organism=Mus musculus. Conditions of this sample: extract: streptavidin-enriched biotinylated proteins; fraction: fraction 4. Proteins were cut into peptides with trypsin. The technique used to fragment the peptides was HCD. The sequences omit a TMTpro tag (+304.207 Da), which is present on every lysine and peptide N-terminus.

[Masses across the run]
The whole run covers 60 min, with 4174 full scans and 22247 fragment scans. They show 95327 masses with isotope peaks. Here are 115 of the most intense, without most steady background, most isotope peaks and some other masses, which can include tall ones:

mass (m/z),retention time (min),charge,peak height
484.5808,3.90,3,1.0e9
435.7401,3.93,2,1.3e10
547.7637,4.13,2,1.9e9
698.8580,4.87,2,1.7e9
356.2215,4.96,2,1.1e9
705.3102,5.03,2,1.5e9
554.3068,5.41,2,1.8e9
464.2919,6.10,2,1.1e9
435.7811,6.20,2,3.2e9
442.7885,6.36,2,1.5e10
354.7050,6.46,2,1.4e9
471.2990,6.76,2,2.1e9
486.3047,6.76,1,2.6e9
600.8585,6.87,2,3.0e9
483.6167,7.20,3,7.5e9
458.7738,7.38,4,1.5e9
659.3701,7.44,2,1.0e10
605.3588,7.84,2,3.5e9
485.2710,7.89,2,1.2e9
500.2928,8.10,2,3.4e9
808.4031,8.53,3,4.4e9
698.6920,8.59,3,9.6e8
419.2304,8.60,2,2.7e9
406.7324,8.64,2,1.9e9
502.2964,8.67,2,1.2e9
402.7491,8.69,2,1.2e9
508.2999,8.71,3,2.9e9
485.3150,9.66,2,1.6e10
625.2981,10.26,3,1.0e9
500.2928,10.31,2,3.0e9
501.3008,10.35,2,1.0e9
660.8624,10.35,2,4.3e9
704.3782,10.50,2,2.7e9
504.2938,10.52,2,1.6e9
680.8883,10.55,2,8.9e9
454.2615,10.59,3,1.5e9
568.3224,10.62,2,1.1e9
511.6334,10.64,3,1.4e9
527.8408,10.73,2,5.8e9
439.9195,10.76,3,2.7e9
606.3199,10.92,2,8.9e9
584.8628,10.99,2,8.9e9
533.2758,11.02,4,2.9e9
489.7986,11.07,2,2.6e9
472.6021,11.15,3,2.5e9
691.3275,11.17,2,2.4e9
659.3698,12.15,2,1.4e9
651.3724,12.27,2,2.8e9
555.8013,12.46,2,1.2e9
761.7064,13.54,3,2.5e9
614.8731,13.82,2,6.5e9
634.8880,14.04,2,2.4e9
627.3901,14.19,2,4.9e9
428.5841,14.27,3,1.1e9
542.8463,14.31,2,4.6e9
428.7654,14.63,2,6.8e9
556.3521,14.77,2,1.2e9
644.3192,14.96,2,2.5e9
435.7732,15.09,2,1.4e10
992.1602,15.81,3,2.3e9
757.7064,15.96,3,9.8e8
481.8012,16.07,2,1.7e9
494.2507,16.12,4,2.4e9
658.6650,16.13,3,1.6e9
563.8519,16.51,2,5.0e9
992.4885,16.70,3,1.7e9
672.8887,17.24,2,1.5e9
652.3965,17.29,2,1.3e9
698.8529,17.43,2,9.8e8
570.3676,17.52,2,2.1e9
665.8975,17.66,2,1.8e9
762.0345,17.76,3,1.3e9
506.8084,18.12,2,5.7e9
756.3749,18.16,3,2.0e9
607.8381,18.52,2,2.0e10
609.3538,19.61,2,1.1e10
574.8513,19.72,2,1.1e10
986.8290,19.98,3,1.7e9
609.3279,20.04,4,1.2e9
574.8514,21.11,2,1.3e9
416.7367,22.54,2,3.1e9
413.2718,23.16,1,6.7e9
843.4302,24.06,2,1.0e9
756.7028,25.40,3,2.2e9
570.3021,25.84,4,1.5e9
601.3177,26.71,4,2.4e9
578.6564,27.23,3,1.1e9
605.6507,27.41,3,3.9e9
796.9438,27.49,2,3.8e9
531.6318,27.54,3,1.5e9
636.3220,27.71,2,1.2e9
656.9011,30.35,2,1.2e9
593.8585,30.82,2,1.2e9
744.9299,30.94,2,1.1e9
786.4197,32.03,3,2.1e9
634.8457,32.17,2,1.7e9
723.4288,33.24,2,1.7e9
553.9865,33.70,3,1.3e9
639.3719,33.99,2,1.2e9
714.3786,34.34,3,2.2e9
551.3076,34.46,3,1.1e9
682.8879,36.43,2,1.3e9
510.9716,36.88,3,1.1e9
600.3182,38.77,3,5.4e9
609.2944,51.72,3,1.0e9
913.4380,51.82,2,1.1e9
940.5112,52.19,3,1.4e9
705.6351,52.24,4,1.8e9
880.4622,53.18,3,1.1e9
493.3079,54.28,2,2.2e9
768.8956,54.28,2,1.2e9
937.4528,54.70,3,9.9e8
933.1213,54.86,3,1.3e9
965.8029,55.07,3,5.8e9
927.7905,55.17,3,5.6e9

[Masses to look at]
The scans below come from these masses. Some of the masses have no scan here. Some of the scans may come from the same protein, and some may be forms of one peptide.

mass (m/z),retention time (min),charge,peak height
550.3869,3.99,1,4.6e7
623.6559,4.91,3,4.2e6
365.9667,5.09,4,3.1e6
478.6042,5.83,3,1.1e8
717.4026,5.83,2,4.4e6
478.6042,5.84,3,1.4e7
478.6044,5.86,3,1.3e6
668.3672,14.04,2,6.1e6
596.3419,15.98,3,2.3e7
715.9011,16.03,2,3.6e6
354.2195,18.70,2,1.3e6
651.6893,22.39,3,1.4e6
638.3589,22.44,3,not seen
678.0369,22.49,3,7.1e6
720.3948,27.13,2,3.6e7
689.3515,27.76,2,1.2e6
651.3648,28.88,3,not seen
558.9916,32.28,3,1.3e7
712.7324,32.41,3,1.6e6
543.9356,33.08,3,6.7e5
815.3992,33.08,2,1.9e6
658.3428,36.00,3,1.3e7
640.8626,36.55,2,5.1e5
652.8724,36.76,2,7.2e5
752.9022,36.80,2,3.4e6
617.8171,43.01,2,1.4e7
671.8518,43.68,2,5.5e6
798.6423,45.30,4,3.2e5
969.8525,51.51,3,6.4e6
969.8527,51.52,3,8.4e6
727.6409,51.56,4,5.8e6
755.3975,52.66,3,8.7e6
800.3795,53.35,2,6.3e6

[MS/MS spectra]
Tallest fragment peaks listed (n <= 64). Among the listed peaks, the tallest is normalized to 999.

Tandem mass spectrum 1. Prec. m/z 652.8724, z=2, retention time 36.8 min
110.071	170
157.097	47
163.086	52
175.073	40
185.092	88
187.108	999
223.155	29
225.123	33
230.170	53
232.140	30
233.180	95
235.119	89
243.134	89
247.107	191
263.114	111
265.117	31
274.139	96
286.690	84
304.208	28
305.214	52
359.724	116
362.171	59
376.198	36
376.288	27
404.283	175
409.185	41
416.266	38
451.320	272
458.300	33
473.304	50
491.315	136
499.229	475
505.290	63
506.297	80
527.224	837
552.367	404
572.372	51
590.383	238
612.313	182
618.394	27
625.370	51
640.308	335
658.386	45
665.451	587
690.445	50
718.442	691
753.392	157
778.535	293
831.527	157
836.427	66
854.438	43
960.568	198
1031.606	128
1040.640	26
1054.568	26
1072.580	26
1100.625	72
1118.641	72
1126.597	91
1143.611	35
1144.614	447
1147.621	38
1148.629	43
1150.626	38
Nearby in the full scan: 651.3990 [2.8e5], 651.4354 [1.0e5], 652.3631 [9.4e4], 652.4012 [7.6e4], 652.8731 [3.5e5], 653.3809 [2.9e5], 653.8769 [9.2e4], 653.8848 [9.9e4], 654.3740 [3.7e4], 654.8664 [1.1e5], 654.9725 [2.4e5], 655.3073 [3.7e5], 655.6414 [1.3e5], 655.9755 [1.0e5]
Putative peptide: VSVQLEASPA
Confidence: 0.99
Source protein: Alpha-2-macroglobulin (A2M, Q7SIH1, Bos taurus), a common contaminant
Peak labels:
187.108: y2
274.139: y3
404.283: b1
491.315: b2
590.383: b3
718.442: b4
831.527: b5
960.568: b6
1031.606: b7
1118.641: b8
473.304: b2-H2O
572.372: b3-H2O
1100.625: b8-H2O
376.288: a1
690.445: a4
305.214: intact tag

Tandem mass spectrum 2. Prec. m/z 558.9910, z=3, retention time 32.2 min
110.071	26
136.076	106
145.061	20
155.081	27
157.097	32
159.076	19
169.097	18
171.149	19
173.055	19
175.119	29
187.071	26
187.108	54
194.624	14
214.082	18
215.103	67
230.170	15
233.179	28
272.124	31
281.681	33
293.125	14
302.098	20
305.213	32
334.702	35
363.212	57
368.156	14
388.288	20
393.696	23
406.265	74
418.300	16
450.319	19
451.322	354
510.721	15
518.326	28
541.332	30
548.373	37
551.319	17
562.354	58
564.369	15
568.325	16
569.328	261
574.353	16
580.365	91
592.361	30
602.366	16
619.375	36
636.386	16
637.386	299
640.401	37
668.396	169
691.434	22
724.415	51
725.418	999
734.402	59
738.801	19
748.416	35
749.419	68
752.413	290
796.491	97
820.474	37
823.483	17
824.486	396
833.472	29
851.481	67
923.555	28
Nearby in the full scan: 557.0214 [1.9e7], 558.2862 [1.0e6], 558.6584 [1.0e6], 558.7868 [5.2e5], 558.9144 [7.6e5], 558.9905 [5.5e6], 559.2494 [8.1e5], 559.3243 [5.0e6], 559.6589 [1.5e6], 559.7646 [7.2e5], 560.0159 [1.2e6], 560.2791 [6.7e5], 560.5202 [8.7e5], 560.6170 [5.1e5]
Putative peptide: TYVGVVDGEK
Confidence: 0.99
Source protein: Villin-1 (Vil1, Q62468)
Peak labels:
451.322: y1
580.365: y2
637.386: y3
752.413: y4
851.481: y5
406.265: b1
569.328: b2
668.396: b3
725.418: b4
824.486: b5
923.555: b6
562.354: y2-H2O
281.681: y2-H2O 2+
619.375: y3-H2O
734.402: y4-H2O
833.472: y5-H2O
551.319: b2-H2O
541.332: a2
640.401: a3
796.491: a5
145.061: internal DG-CO
157.097: internal VG
159.076: internal GE-CO
173.055: internal DG
187.071: internal GE
187.108: internal VD-CO
215.103: internal VD
272.124: internal VDG
302.098: internal DGE
136.076: imm. Y
305.213: intact tag

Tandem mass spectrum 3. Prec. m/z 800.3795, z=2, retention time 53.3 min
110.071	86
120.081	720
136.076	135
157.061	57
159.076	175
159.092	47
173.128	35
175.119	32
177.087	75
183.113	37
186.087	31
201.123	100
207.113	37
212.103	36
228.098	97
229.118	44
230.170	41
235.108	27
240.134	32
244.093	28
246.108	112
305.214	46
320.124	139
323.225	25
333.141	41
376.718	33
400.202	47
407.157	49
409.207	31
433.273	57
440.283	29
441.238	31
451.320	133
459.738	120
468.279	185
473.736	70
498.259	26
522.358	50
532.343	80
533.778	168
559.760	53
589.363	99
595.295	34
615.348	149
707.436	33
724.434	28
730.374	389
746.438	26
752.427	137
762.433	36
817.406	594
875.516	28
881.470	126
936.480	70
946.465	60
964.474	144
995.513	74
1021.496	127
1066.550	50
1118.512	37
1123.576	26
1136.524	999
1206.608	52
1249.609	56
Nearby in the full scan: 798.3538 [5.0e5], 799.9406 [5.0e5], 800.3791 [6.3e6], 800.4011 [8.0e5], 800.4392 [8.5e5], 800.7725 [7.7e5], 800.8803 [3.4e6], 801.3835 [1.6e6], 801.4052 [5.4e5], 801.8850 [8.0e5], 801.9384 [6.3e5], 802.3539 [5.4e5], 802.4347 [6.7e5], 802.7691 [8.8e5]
Putative peptide: YFDSFGDLSSAS
Confidence: 0.99
Source protein: Hemoglobin subunit beta-1 (Hbb-b1, P02088) (or a close relative)
Peak labels:
177.087: y2
468.279: b1
615.348: b2
730.374: b3
817.406: b4
964.474: b5
1021.496: b6
1136.524: b7
1249.609: b8
159.076: y2-H2O
246.108: y3-H2O
333.141: y4-H2O
946.465: b5-H2O
1118.512: b7-H2O
440.283: a1
936.480: a5
173.128: internal LS-CO
183.113: internal LS-H2O
201.123: internal LS
207.113: internal SF-CO
229.118: internal DL
235.108: internal SF
320.124: internal FGD
407.157: internal DSFG
120.081: imm. F
136.076: imm. Y
305.214: intact tag

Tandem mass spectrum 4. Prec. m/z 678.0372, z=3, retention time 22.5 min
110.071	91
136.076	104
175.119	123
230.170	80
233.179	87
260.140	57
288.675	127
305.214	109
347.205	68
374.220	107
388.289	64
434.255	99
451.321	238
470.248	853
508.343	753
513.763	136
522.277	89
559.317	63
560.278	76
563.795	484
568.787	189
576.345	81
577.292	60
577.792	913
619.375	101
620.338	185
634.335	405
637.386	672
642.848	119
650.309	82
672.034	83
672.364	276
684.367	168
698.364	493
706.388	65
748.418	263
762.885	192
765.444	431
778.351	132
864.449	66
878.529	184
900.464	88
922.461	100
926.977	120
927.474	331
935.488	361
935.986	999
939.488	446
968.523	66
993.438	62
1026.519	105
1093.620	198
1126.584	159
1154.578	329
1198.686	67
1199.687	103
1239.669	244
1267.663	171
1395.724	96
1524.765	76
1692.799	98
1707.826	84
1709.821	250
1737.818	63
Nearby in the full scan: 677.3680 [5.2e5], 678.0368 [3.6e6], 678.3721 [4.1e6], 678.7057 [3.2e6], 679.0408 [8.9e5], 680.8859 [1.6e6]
Putative peptide: RDFTDSQLQEGK
Confidence: 0.99
Source protein: Transgelin (Tagln, P37804)
Peak labels:
451.321: y1
508.343: y2
637.386: y3
765.444: y4
878.529: y5
1093.620: y7
576.345: b2
288.675: b2 2+
939.488: b5
470.248: b5 2+
1026.519: b6
513.763: b6 2+
1154.578: b7
577.792: b7 2+
1267.663: b8
634.335: b8 2+
1395.724: b9
698.364: b9 2+
1524.765: b10
762.885: b10 2+
619.375: y3-H2O
748.418: y4-NH3
374.220: y4-H2O 2+
559.317: b2-NH3
706.388: b3-NH3
922.461: b5-NH3
568.787: b7-H2O 2+
1126.584: a7
1239.669: a8
672.034: p-H2O 3+
672.364: p-NH3 3+
305.214: intact tag

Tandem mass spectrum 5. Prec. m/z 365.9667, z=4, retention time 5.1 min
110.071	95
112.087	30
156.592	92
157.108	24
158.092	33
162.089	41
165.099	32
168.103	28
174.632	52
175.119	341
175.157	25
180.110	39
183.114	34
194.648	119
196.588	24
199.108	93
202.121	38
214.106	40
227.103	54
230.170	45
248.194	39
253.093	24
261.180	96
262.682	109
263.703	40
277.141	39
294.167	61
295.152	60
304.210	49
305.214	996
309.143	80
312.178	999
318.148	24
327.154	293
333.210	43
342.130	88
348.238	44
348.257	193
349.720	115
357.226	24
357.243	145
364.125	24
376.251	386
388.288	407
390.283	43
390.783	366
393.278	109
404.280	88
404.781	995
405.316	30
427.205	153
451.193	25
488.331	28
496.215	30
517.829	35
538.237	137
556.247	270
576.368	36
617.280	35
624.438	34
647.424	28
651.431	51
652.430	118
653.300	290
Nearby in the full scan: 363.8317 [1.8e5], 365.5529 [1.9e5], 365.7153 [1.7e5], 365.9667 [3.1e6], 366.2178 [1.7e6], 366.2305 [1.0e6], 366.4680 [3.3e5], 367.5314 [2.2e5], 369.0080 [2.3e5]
Putative peptide: AKPEDHR
Confidence: 0.99
Source protein: Misshapen-like kinase 1 (Mink1, Q9JM52)
Peak labels:
175.119: y1
312.178: y2
156.592: y2 2+
427.205: y3
214.106: y3 2+
556.247: y4
653.300: y5
327.154: y5 2+
376.251: b1
404.781: b2 2+
517.829: b4 2+
157.108: y1-H2O
158.092: y1-NH3
294.167: y2-H2O
295.152: y2-NH3
538.237: y4-H2O
318.148: y5-H2O 2+
348.257: a1
199.108: internal PE-CO
227.103: internal PE
253.093: internal DH
342.130: internal PED
110.071: imm. H
112.087: imm. R-NH3
305.214: intact tag

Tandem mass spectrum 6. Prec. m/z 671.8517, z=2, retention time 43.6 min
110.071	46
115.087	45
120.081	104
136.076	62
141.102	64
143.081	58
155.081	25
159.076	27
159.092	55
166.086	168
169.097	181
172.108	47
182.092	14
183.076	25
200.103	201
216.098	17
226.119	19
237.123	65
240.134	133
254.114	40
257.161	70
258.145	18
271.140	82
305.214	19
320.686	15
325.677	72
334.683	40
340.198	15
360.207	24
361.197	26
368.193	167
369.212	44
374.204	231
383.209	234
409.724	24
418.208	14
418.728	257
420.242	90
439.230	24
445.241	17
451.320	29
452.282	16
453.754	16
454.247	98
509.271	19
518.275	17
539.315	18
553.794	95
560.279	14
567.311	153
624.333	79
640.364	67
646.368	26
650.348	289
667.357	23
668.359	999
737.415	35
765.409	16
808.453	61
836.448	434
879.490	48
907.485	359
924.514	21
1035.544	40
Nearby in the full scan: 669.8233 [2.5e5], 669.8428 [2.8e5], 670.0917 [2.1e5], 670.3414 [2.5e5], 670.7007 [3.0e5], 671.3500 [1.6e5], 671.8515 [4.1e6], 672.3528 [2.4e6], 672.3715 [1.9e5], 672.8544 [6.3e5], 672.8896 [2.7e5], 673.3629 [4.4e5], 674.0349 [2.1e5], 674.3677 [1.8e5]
Putative peptide: DFTPAAQAAF
Confidence: 0.99
Source protein: Hemoglobin subunit beta-1 (Hbb-b1, P02088) (or a close relative)
Peak labels:
166.086: y1
237.123: y2
420.242: b1
567.311: b2
668.359: b3
765.409: b4
836.448: b5
907.485: b6
1035.544: b7
418.208: y4-H2O
650.348: b3-H2O
539.315: a2
640.364: a3
737.415: a4
808.453: a5
879.490: a6
115.087: internal AA-CO
141.102: internal PA-CO
143.081: internal AA
169.097: internal PA
172.108: internal AQ-CO
200.103: internal AQ
240.134: internal PAA
271.140: internal AAQ
368.193: internal PAAQ
439.230: internal PAAQA
120.081: imm. F
305.214: intact tag

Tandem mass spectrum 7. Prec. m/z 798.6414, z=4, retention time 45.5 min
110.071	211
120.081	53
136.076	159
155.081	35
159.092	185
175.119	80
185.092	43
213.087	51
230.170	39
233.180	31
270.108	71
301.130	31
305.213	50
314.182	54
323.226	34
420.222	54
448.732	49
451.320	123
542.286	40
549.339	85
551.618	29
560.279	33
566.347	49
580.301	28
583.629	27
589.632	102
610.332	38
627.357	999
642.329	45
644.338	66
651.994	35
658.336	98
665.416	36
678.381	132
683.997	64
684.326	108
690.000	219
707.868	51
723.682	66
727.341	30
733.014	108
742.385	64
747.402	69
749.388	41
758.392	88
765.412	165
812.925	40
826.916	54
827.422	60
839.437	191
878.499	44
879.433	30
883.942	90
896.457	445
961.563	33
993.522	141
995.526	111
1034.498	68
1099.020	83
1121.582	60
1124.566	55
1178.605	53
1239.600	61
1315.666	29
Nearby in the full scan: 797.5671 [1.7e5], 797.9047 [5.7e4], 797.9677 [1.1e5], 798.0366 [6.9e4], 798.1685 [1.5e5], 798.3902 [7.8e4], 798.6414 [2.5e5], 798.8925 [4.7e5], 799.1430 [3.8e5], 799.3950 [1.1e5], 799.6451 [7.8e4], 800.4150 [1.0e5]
Putative peptide: PFESIDQGHVTHNWDEVGPDPNQLR
Confidence: 0.99
Source protein: Homogentisate 1,2-dioxygenase (Hgd, O09173)
Peak labels:
175.119: y1
627.357: y5
314.182: y5 2+
742.385: y6
839.437: y7
420.222: y7 2+
896.457: y8
448.732: y8 2+
995.526: y9
1124.566: y10
1239.600: y11
549.339: b2
678.381: b3
765.412: b4
878.499: b5
993.522: b6
1121.582: b7
1178.605: b8
1315.666: b9
658.336: b9 2+
707.868: b10 2+
758.392: b11 2+
826.916: b12 2+
551.618: b12 3+
883.942: b13 2+
589.632: b13 3+
1034.498: b15 2+
690.000: b15 3+
1099.020: b16 2+
733.014: b16 3+
610.332: y5-NH3
879.433: y8-NH3
747.402: b4-H2O
749.388: b11-H2O 2+
155.081: internal GP
185.092: internal PD-CO
213.087: internal PD
270.108: internal GPD
301.130: internal NW
110.071: imm. H
120.081: imm. F
159.092: imm. W
305.213: intact tag
827.422: b12 2+ 13C

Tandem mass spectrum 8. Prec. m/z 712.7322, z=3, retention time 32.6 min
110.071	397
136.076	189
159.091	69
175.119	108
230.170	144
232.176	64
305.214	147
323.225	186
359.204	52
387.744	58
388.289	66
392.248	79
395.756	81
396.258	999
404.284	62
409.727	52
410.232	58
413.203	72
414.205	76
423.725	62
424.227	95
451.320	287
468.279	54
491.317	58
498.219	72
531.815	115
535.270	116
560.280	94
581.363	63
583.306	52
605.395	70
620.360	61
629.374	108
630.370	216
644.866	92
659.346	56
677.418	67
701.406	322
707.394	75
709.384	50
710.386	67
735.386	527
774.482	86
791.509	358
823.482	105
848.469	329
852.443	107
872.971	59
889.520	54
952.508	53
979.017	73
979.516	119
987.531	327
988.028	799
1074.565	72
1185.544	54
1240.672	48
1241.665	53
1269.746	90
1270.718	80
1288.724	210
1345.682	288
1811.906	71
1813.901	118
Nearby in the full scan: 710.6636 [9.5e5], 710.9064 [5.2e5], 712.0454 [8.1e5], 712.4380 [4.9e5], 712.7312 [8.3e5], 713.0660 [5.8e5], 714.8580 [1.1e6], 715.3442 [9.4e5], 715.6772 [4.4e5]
Putative peptide: SVEDLPEGVDPSRK
Confidence: 0.99
Source protein: Villin-1 (Vil1, Q62468)
Peak labels:
451.320: y1
791.509: y4
396.258: y4 2+
531.815: y7 2+
1288.724: y9
644.866: y9 2+
701.406: y10 2+
872.971: y13 2+
392.248: b1
491.317: b2
620.360: b3
735.386: b4
848.469: b5
1074.565: b7
1345.682: b10
774.482: y4-NH3
387.744: y4-NH3 2+
1270.718: y9-H2O
707.394: a4
498.219: internal PEGVD
305.214: intact tag

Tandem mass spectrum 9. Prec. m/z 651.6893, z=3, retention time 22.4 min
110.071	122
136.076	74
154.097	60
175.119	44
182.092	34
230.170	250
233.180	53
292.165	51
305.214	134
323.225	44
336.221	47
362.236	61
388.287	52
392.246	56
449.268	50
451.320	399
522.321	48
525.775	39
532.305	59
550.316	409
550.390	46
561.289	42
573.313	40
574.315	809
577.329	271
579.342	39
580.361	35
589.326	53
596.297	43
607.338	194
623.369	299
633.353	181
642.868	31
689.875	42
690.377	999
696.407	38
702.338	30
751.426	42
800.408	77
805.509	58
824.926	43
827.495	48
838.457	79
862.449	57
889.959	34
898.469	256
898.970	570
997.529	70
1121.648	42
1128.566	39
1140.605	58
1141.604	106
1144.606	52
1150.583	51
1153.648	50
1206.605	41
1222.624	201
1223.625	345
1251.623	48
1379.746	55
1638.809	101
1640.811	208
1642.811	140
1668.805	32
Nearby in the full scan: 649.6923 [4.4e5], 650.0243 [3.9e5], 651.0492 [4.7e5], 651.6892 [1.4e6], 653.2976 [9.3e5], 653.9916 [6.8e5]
Putative peptide: no reliable match

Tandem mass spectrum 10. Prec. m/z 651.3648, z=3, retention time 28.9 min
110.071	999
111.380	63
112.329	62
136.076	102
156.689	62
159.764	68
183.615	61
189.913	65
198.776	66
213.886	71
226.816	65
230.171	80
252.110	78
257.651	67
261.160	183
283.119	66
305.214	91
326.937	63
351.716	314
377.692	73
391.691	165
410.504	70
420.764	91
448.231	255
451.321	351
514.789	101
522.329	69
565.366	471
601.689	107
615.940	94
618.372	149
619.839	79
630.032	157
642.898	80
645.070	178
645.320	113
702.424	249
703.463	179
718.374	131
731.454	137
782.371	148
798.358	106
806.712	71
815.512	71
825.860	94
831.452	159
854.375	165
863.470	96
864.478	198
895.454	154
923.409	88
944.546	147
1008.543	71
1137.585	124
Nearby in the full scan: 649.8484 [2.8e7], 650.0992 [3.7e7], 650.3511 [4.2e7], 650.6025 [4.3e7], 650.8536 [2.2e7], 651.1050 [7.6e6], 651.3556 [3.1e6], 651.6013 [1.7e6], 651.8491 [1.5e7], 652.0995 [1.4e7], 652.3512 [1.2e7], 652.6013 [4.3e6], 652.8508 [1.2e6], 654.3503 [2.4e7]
Putative peptide: SM(+15.99)ENLIELHNK
Confidence: 0.99
Source protein: Tubby-related protein 3 (Tulp3, O88413)
Peak labels:
451.321: y1
565.366: y2
702.424: y3
351.716: y3 2+
815.512: y4
944.546: y5
782.371: b4
895.454: b5
1008.543: b6
1137.585: b7
718.374: b4-CH4SO
831.452: b5-CH4SO
630.032: p-CH4SO 3+
252.110: internal HN
110.071: imm. H
305.214: intact tag

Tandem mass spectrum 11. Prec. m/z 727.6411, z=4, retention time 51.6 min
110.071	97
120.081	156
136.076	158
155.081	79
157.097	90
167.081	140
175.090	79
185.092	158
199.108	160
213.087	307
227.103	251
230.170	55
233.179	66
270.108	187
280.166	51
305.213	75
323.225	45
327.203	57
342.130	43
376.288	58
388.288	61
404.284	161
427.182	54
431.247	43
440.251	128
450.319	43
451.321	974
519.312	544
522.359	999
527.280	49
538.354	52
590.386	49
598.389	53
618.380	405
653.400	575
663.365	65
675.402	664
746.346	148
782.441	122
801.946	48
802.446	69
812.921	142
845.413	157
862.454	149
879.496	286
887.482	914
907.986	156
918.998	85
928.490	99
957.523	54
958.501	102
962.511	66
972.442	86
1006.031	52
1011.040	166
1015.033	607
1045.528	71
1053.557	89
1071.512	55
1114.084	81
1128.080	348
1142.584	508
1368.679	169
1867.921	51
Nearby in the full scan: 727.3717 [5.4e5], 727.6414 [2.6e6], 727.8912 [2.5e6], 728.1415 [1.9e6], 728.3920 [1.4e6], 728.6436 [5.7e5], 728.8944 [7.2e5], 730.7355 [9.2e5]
Putative peptide: VDVGPDPSLVYRPDVDPEMAK
Confidence: 0.99
Source protein: Inositol oxygenase (Miox, Q9QXN5)
Peak labels:
451.321: y1
522.359: y2
653.400: y3
327.203: y3 2+
782.441: y4
879.496: y5
440.251: y5 2+
812.921: y11 2+
862.454: y12 2+
918.998: y13 2+
962.511: y14 2+
1011.040: y15 2+
404.284: b1
519.312: b2
618.380: b3
675.402: b4
887.482: b6
801.946: b12 2+
907.986: b14 2+
957.523: b15 2+
1015.033: b16 2+
1128.080: b18 2+
431.247: y5-H2O 2+
1053.557: b8-H2O
1006.031: b16-H2O 2+
376.288: a1
590.386: a3
155.081: internal GP
157.097: internal VG
167.081: internal PS-H2O
185.092: internal PS
199.108: internal PE-CO
213.087: internal PD
227.103: internal PE
270.108: internal GPD
342.130: internal DPE
427.182: internal PDVD
136.076: imm. Y
305.213: intact tag
802.446: b12 2+ 13C

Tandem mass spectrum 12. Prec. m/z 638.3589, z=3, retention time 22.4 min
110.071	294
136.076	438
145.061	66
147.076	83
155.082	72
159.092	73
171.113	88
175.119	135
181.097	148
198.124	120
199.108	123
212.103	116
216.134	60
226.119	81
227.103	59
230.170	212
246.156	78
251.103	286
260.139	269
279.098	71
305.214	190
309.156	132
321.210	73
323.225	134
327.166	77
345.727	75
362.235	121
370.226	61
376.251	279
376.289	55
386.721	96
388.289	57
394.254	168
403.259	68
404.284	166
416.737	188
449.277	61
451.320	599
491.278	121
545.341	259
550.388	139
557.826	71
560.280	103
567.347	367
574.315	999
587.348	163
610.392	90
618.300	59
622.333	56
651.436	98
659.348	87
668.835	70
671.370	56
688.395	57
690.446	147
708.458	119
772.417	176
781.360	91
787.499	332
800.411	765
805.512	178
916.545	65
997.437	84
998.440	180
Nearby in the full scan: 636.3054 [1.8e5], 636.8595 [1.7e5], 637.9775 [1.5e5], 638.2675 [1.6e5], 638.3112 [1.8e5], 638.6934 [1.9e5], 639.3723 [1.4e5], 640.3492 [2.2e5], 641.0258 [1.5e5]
Putative peptide: no peptide assigned

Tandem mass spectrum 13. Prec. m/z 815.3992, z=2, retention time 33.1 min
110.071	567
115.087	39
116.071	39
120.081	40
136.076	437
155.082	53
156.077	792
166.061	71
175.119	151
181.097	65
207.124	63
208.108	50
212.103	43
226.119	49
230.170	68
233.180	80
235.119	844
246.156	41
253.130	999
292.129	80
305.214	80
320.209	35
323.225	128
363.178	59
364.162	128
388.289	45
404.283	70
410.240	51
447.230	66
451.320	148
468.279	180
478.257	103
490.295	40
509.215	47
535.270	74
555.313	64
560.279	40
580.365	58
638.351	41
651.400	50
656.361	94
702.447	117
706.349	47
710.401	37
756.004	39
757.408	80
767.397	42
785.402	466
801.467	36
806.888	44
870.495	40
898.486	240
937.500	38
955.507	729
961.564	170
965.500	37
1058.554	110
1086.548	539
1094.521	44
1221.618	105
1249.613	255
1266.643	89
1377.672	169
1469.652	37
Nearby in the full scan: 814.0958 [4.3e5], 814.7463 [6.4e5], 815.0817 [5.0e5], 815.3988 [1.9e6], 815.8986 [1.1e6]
Putative peptide: YSTELGMYQPH
Confidence: 0.99
Source protein: Inositol oxygenase (Miox, Q9QXN5)
Peak labels:
156.077: y1
253.130: y2
468.279: b1
555.313: b2
656.361: b3
785.402: b4
898.486: b5
955.507: b6
1086.548: b7
1249.613: b8
1377.672: b9
235.119: y2-H2O
363.178: y3-H2O
364.162: y3-NH3
638.351: b3-H2O
767.397: b4-H2O
937.500: b6-H2O
757.408: a4
870.495: a5
1058.554: a7
1221.618: a8
806.888: p-NH3 2+
226.119: internal QP
292.129: internal YQ
110.071: imm. H
136.076: imm. Y
305.214: intact tag

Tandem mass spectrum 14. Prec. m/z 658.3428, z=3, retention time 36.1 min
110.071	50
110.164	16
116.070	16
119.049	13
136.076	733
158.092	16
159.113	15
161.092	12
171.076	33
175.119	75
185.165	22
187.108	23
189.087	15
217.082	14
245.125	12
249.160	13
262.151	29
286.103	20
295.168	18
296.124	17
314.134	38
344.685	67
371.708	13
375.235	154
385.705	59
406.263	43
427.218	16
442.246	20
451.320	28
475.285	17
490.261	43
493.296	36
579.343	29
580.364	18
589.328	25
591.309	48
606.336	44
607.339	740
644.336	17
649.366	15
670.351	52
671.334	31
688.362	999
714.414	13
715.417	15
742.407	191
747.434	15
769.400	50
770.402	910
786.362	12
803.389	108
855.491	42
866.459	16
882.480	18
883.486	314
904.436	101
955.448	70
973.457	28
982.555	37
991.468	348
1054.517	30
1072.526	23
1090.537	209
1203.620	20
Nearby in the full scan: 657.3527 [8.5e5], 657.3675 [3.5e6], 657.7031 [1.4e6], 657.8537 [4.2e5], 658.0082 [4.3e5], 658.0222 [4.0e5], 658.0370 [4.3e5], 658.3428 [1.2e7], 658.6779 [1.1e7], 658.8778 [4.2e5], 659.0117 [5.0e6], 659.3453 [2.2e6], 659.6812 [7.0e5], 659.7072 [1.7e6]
Putative peptide: TSNYLVSTDPTDLSR
Confidence: 0.99
Source protein: Tubby-related protein 3 (Tulp3, O88413)
Peak labels:
175.119: y1
262.151: y2
375.235: y3
490.261: y4
591.309: y5
688.362: y6
344.685: y6 2+
803.389: y7
904.436: y8
991.468: y9
1090.537: y10
1203.620: y11
406.263: b1
493.296: b2
607.339: b3
770.402: b4
883.486: b5
982.555: b6
158.092: y1-NH3
245.125: y2-NH3
670.351: y6-H2O
671.334: y6-NH3
786.362: y7-NH3
973.457: y9-H2O
1072.526: y10-H2O
475.285: b2-H2O
589.328: b3-H2O
866.459: b5-NH3
579.343: a3
742.407: a4
855.491: a5
159.113: internal VS-CO
161.092: internal ST-CO
171.076: internal ST-H2O
187.108: internal VS
189.087: internal ST
217.082: internal TD
296.124: internal TDP-H2O
314.134: internal TDP
427.218: internal PTDL
136.076: imm. Y

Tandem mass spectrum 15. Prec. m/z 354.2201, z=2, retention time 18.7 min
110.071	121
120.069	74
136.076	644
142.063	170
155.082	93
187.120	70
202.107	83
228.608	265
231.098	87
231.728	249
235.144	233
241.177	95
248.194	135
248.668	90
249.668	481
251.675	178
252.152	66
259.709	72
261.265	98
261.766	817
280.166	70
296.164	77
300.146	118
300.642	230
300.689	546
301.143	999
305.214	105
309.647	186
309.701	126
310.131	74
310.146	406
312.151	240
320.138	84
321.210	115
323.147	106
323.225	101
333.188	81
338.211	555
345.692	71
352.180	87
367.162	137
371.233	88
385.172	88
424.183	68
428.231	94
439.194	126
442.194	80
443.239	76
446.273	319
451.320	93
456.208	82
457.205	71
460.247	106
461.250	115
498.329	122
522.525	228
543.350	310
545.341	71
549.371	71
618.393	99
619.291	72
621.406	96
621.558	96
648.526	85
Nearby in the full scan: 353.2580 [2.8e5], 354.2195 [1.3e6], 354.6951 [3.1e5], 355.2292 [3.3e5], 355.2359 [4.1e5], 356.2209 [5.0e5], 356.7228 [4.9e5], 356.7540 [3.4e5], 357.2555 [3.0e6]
Putative peptide: no peptide assigned

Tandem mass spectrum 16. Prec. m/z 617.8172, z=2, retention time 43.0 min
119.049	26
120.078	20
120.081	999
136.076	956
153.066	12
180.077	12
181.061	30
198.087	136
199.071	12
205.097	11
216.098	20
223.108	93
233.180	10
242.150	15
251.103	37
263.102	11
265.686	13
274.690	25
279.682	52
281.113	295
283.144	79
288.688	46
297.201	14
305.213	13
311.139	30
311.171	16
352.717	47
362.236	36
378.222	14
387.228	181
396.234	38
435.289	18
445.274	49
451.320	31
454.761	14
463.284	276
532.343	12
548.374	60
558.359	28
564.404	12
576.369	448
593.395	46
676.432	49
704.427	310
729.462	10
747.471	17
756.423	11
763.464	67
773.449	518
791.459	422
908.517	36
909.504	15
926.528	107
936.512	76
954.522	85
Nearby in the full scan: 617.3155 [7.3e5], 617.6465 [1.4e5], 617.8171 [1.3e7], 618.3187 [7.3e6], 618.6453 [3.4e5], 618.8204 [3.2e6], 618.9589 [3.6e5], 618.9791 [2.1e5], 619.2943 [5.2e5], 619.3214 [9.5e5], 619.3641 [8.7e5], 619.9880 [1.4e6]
Putative peptide: GTLQSYFD
Confidence: 0.99
Source protein: Glycine amidinotransferase, mitochondrial (Gatm, Q9D964)
Peak labels:
281.113: y2
362.236: b1
463.284: b2
576.369: b3
704.427: b4
791.459: b5
954.522: b6
263.102: y2-H2O
445.274: b2-H2O
558.359: b3-H2O
773.449: b5-H2O
936.512: b6-H2O
435.289: a2
548.374: a3
676.432: a4
763.464: a5
926.528: a6
198.087: internal QS-H2O
216.098: internal QS
223.108: internal SY-CO
242.150: internal LQ
251.103: internal SY
283.144: internal YF-CO
311.139: internal YF
120.081: imm. F
136.076: imm. Y
305.213: intact tag

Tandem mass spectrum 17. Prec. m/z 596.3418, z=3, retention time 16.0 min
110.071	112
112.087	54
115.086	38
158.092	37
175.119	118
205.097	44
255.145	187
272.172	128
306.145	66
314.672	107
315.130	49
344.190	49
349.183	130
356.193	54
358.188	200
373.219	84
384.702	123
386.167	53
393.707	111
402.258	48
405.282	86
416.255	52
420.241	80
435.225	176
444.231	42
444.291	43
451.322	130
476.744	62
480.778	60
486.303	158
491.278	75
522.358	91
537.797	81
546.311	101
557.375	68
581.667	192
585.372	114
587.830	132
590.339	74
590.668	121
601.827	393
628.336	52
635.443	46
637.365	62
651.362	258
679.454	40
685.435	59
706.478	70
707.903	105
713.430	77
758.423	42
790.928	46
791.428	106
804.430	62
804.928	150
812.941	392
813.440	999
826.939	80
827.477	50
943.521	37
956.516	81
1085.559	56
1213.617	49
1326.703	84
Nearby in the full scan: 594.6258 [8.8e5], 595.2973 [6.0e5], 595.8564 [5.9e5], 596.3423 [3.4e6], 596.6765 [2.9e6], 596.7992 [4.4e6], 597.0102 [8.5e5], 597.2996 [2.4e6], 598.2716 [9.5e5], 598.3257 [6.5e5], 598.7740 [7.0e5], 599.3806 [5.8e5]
Putative peptide: RLQEENQVITPR
Confidence: 0.99
Source protein: Villin-1 (Vil1, Q62468)
Peak labels:
175.119: y1
272.172: y2
373.219: y3
486.303: y4
585.372: y5
713.430: y6
827.477: y7
956.516: y8
1085.559: y9
1213.617: y10
1326.703: y11
416.255: b4 2+
480.778: b5 2+
537.797: b6 2+
601.827: b7 2+
651.362: b8 2+
707.903: b9 2+
758.423: b10 2+
158.092: y1-NH3
255.145: y2-NH3
356.193: y3-NH3
557.375: b2-NH3
685.435: b3-NH3
943.521: b5-NH3
590.339: p-H2O 3+
590.668: p-NH3 3+
112.087: imm. R-NH3

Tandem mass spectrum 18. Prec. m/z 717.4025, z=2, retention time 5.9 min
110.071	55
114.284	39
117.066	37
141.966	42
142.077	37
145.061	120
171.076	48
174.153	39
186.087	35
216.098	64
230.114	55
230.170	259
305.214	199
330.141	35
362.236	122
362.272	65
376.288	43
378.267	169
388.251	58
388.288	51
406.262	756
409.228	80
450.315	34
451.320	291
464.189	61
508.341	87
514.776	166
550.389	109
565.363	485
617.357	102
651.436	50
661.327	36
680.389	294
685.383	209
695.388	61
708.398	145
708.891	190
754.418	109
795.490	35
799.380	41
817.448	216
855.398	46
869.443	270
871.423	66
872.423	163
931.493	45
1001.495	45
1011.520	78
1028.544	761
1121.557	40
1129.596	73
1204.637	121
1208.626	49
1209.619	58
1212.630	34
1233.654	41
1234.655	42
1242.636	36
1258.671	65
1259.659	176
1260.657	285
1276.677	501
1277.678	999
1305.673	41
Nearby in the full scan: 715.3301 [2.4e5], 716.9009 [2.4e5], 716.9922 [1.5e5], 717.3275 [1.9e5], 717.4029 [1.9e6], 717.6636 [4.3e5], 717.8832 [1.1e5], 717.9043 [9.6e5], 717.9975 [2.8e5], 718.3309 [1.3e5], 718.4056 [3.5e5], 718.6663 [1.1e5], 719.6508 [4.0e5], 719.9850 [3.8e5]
Putative peptide: TPNHDGGK
Confidence: 0.99
Source protein: Neural cell adhesion molecule 1 (Ncam1, P13595)
Peak labels:
451.320: y1
508.341: y2
565.363: y3
680.389: y4
817.448: y5
409.228: y5 2+
931.493: y6
1028.544: y7
514.776: y7 2+
406.262: b1
617.357: b3
754.418: b4
869.443: b5
1011.520: y7-NH3
378.267: a1
708.398: p-H2O 2+
708.891: p-NH3 2+
464.189: internal PNHD
110.071: imm. H
305.214: intact tag

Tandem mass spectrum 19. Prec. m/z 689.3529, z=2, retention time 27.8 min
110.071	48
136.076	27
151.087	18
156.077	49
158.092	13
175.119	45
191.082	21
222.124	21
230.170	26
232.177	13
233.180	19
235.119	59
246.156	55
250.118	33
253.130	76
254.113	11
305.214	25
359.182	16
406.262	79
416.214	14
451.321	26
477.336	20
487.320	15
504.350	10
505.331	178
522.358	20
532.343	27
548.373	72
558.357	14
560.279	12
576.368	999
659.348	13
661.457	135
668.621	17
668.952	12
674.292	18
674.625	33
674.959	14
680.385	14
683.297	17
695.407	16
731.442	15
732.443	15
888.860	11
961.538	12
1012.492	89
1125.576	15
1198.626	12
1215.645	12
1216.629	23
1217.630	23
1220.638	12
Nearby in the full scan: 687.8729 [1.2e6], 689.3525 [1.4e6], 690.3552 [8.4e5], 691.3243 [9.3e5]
Putative peptide: NLYSDDIPH
Confidence: 0.70
Source protein: Eukaryotic translation initiation factor 3 subunit E (Eif3e, P60229), if the peptide is right
Peak labels:
156.077: y1
253.130: y2
683.297: y6
532.343: b2
695.407: b3
1012.492: b6
1125.576: b7
235.119: y2-H2O
504.350: a2
110.071: imm. H
136.076: imm. Y
305.214: intact tag

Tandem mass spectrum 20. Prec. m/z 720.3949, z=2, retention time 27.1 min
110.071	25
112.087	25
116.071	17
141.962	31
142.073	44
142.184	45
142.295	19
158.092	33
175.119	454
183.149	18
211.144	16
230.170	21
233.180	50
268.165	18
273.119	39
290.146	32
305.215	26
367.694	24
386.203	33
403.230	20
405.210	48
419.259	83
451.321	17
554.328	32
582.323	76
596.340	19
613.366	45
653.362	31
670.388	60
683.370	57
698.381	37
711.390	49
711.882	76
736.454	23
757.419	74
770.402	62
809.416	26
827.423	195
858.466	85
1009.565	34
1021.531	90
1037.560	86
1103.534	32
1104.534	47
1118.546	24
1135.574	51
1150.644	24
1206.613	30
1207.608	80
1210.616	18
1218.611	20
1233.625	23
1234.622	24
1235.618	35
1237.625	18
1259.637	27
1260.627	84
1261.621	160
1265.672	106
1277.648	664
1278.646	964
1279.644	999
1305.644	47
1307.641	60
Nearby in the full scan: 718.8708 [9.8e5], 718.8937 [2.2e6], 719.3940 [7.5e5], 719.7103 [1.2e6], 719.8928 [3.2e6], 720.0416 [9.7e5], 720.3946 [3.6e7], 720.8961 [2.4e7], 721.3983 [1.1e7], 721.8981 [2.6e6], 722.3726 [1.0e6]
Putative peptide: NYTSGPLLDR
Confidence: 0.99
Source protein: Inositol oxygenase (Miox, Q9QXN5)
Peak labels:
175.119: y1
290.146: y2
403.230: y3
613.366: y5
670.388: y6
757.419: y7
858.466: y8
1021.531: y9
419.259: b1
582.323: b2
683.370: b3
770.402: b4
827.423: b5
1037.560: b7
1150.644: b8
1265.672: b9
158.092: y1-NH3
273.119: y2-NH3
386.203: y3-NH3
596.340: y5-NH3
653.362: y6-NH3
809.416: b5-H2O
554.328: a2
1009.565: a7
711.390: p-H2O 2+
711.882: p-NH3 2+
268.165: internal GPL
112.087: imm. R-NH3
305.215: intact tag

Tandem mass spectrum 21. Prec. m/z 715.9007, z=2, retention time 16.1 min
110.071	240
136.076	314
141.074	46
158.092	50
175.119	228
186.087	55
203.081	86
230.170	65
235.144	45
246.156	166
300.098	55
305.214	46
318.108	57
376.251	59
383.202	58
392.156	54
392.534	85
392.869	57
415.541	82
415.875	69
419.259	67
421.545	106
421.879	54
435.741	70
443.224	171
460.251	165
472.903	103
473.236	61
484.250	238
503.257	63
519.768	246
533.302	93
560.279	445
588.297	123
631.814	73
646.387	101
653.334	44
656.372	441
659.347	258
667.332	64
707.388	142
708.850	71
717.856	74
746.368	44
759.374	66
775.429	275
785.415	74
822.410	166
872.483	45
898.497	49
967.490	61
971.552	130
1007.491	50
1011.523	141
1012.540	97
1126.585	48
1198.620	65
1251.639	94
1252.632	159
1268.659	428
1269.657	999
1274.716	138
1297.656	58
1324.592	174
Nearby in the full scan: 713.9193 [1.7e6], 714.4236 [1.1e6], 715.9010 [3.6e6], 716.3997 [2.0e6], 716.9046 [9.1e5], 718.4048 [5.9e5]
Putative peptide: NNLEPVPSTR
Confidence: 0.99
Source protein: Villin-1 (Vil1, Q62468)
Peak labels:
175.119: y1
460.251: y4
656.372: y6
785.415: y7
898.497: y8
1012.540: y9
419.259: b1
533.302: b2
646.387: b3
775.429: b4
872.483: b5
971.552: b6
158.092: y1-NH3
443.224: y4-NH3
707.388: p-NH3 2+
305.214: intact tag

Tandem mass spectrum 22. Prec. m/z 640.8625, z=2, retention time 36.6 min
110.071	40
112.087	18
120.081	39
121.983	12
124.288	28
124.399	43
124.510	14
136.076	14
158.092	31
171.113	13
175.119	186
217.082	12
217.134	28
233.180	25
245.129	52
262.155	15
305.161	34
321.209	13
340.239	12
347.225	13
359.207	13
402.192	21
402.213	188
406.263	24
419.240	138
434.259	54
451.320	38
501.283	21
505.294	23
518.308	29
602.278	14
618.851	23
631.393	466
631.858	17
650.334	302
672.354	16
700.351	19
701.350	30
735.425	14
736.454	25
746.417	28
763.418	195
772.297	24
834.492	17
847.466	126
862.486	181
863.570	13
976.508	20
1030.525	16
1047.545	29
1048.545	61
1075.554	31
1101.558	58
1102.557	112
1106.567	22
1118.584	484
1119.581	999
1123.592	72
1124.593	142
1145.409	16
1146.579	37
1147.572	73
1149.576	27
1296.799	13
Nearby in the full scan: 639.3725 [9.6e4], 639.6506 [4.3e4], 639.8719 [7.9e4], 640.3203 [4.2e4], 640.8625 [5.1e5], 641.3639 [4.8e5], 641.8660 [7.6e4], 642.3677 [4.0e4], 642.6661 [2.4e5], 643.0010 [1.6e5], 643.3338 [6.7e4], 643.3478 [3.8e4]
Putative peptide: ETDIVPFR
Confidence: 0.99
Source protein: SH3 and multiple ankyrin repeat domains 2 (Shank2, D3Z5K8)
Peak labels:
175.119: y1
419.240: y3
518.308: y4
631.393: y5
746.417: y6
847.466: y7
434.259: b1
650.334: b3
763.418: b4
862.486: b5
158.092: y1-NH3
305.161: y2-NH3
402.213: y3-NH3
501.283: y4-NH3
406.263: a1
735.425: a4
834.492: a5
631.858: p-H2O 2+
217.082: internal TD
217.134: internal PF-CO
245.129: internal PF
112.087: imm. R-NH3
120.081: imm. F

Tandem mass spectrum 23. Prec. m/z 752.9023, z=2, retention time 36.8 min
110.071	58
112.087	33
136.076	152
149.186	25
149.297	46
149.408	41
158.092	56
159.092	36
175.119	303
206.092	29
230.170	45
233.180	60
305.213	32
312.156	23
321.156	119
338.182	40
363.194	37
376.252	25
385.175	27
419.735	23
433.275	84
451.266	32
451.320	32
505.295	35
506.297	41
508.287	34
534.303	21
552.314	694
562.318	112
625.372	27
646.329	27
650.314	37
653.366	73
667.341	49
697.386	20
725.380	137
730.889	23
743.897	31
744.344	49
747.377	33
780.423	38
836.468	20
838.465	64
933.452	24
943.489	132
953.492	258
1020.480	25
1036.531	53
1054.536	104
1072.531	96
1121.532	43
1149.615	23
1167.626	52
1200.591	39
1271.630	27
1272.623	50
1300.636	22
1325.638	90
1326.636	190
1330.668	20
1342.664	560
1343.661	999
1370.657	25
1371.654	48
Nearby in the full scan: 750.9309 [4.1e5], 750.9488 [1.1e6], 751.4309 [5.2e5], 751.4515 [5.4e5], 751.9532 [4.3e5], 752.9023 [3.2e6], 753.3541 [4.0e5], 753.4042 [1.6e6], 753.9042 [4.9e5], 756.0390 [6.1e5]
Putative peptide: QEYLDTLYR
Confidence: 0.99
Source protein: Eukaryotic translation initiation factor 3 subunit E (Eif3e, P60229)
Peak labels:
175.119: y1
338.182: y2
451.266: y3
552.314: y4
667.341: y5
780.423: y6
943.489: y7
1072.531: y8
433.275: b1
562.318: b2
725.380: b3
838.465: b4
953.492: b5
1054.536: b6
1167.626: b7
158.092: y1-NH3
321.156: y2-NH3
534.303: y4-H2O
650.314: y5-NH3
1036.531: b6-H2O
1149.615: b7-H2O
697.386: a3
743.897: p-H2O 2+
112.087: imm. R-NH3
136.076: imm. Y
305.213: intact tag

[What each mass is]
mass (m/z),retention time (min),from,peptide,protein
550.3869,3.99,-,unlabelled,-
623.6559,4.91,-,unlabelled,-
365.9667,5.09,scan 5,AKPEDHR,Mink1
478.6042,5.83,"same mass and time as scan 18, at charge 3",TPNHDGGK,Ncam1
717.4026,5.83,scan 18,TPNHDGGK,Ncam1
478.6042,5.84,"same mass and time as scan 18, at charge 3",TPNHDGGK,Ncam1
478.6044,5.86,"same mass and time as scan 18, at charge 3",TPNHDGGK,Ncam1
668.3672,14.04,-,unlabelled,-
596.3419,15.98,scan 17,RLQEENQVITPR,Vil1
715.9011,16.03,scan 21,NNLEPVPSTR,Vil1
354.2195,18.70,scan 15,unlabelled,-
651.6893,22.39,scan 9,unlabelled,-
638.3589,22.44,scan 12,unlabelled,-
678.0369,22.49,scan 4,RDFTDSQLQEGK,Tagln
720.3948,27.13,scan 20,NYTSGPLLDR,Miox
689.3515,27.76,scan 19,NLYSDDIPH (uncertain),"Eif3e, if the peptide is right"
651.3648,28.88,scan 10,SM(+15.99)ENLIELHNK,Tulp3
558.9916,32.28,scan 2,TYVGVVDGEK,Vil1
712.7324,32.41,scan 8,SVEDLPEGVDPSRK,Vil1
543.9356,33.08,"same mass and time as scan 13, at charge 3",YSTELGMYQPH,Miox
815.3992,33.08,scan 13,YSTELGMYQPH,Miox
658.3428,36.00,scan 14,TSNYLVSTDPTDLSR,Tulp3
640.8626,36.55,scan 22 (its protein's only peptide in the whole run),ETDIVPFR,Shank2 (rests on one peptide)
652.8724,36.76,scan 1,VSVQLEASPA,"A2M of Bos taurus, a contaminant"
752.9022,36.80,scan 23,QEYLDTLYR,Eif3e
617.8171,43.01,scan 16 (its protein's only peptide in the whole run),GTLQSYFD,Gatm (rests on one peptide)
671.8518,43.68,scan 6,DFTPAAQAAF,Hbb-b1 (or a close relative)
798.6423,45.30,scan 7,PFESIDQGHVTHNWDEVGPDPNQLR,Hgd
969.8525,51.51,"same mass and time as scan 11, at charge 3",VDVGPDPSLVYRPDVDPEMAK,Miox
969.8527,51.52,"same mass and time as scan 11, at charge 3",VDVGPDPSLVYRPDVDPEMAK,Miox
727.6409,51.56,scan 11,VDVGPDPSLVYRPDVDPEMAK,Miox
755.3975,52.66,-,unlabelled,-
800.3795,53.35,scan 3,YFDSFGDLSSAS,Hbb-b1 (or a close relative)

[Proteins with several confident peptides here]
- Scans 2, 8, 17 and 21: 4 peptides of Villin-1 (Vil1, Q62468). These scans cover residues 206-215, 507-516, 609-620 and 776-789 of its 827 residues.
- Scans 3 and 6: 2 peptides of Hemoglobin subunit beta-1 (Hbb-b1, P02088). These scans cover residues 42-53 and 122-131 of its 147 residues. Each could also come from a close relative.
- Scans 10 and 14: 2 peptides of Tubby-related protein 3 (Tulp3, O88413). These scans cover residues 264-278 and 372-382 of its 460 residues.
- Scans 11, 13 and 20: 3 peptides of Inositol oxygenase (Miox, Q9QXN5). These scans cover residues 3-23, 30-39 and 172-182 of its 285 residues.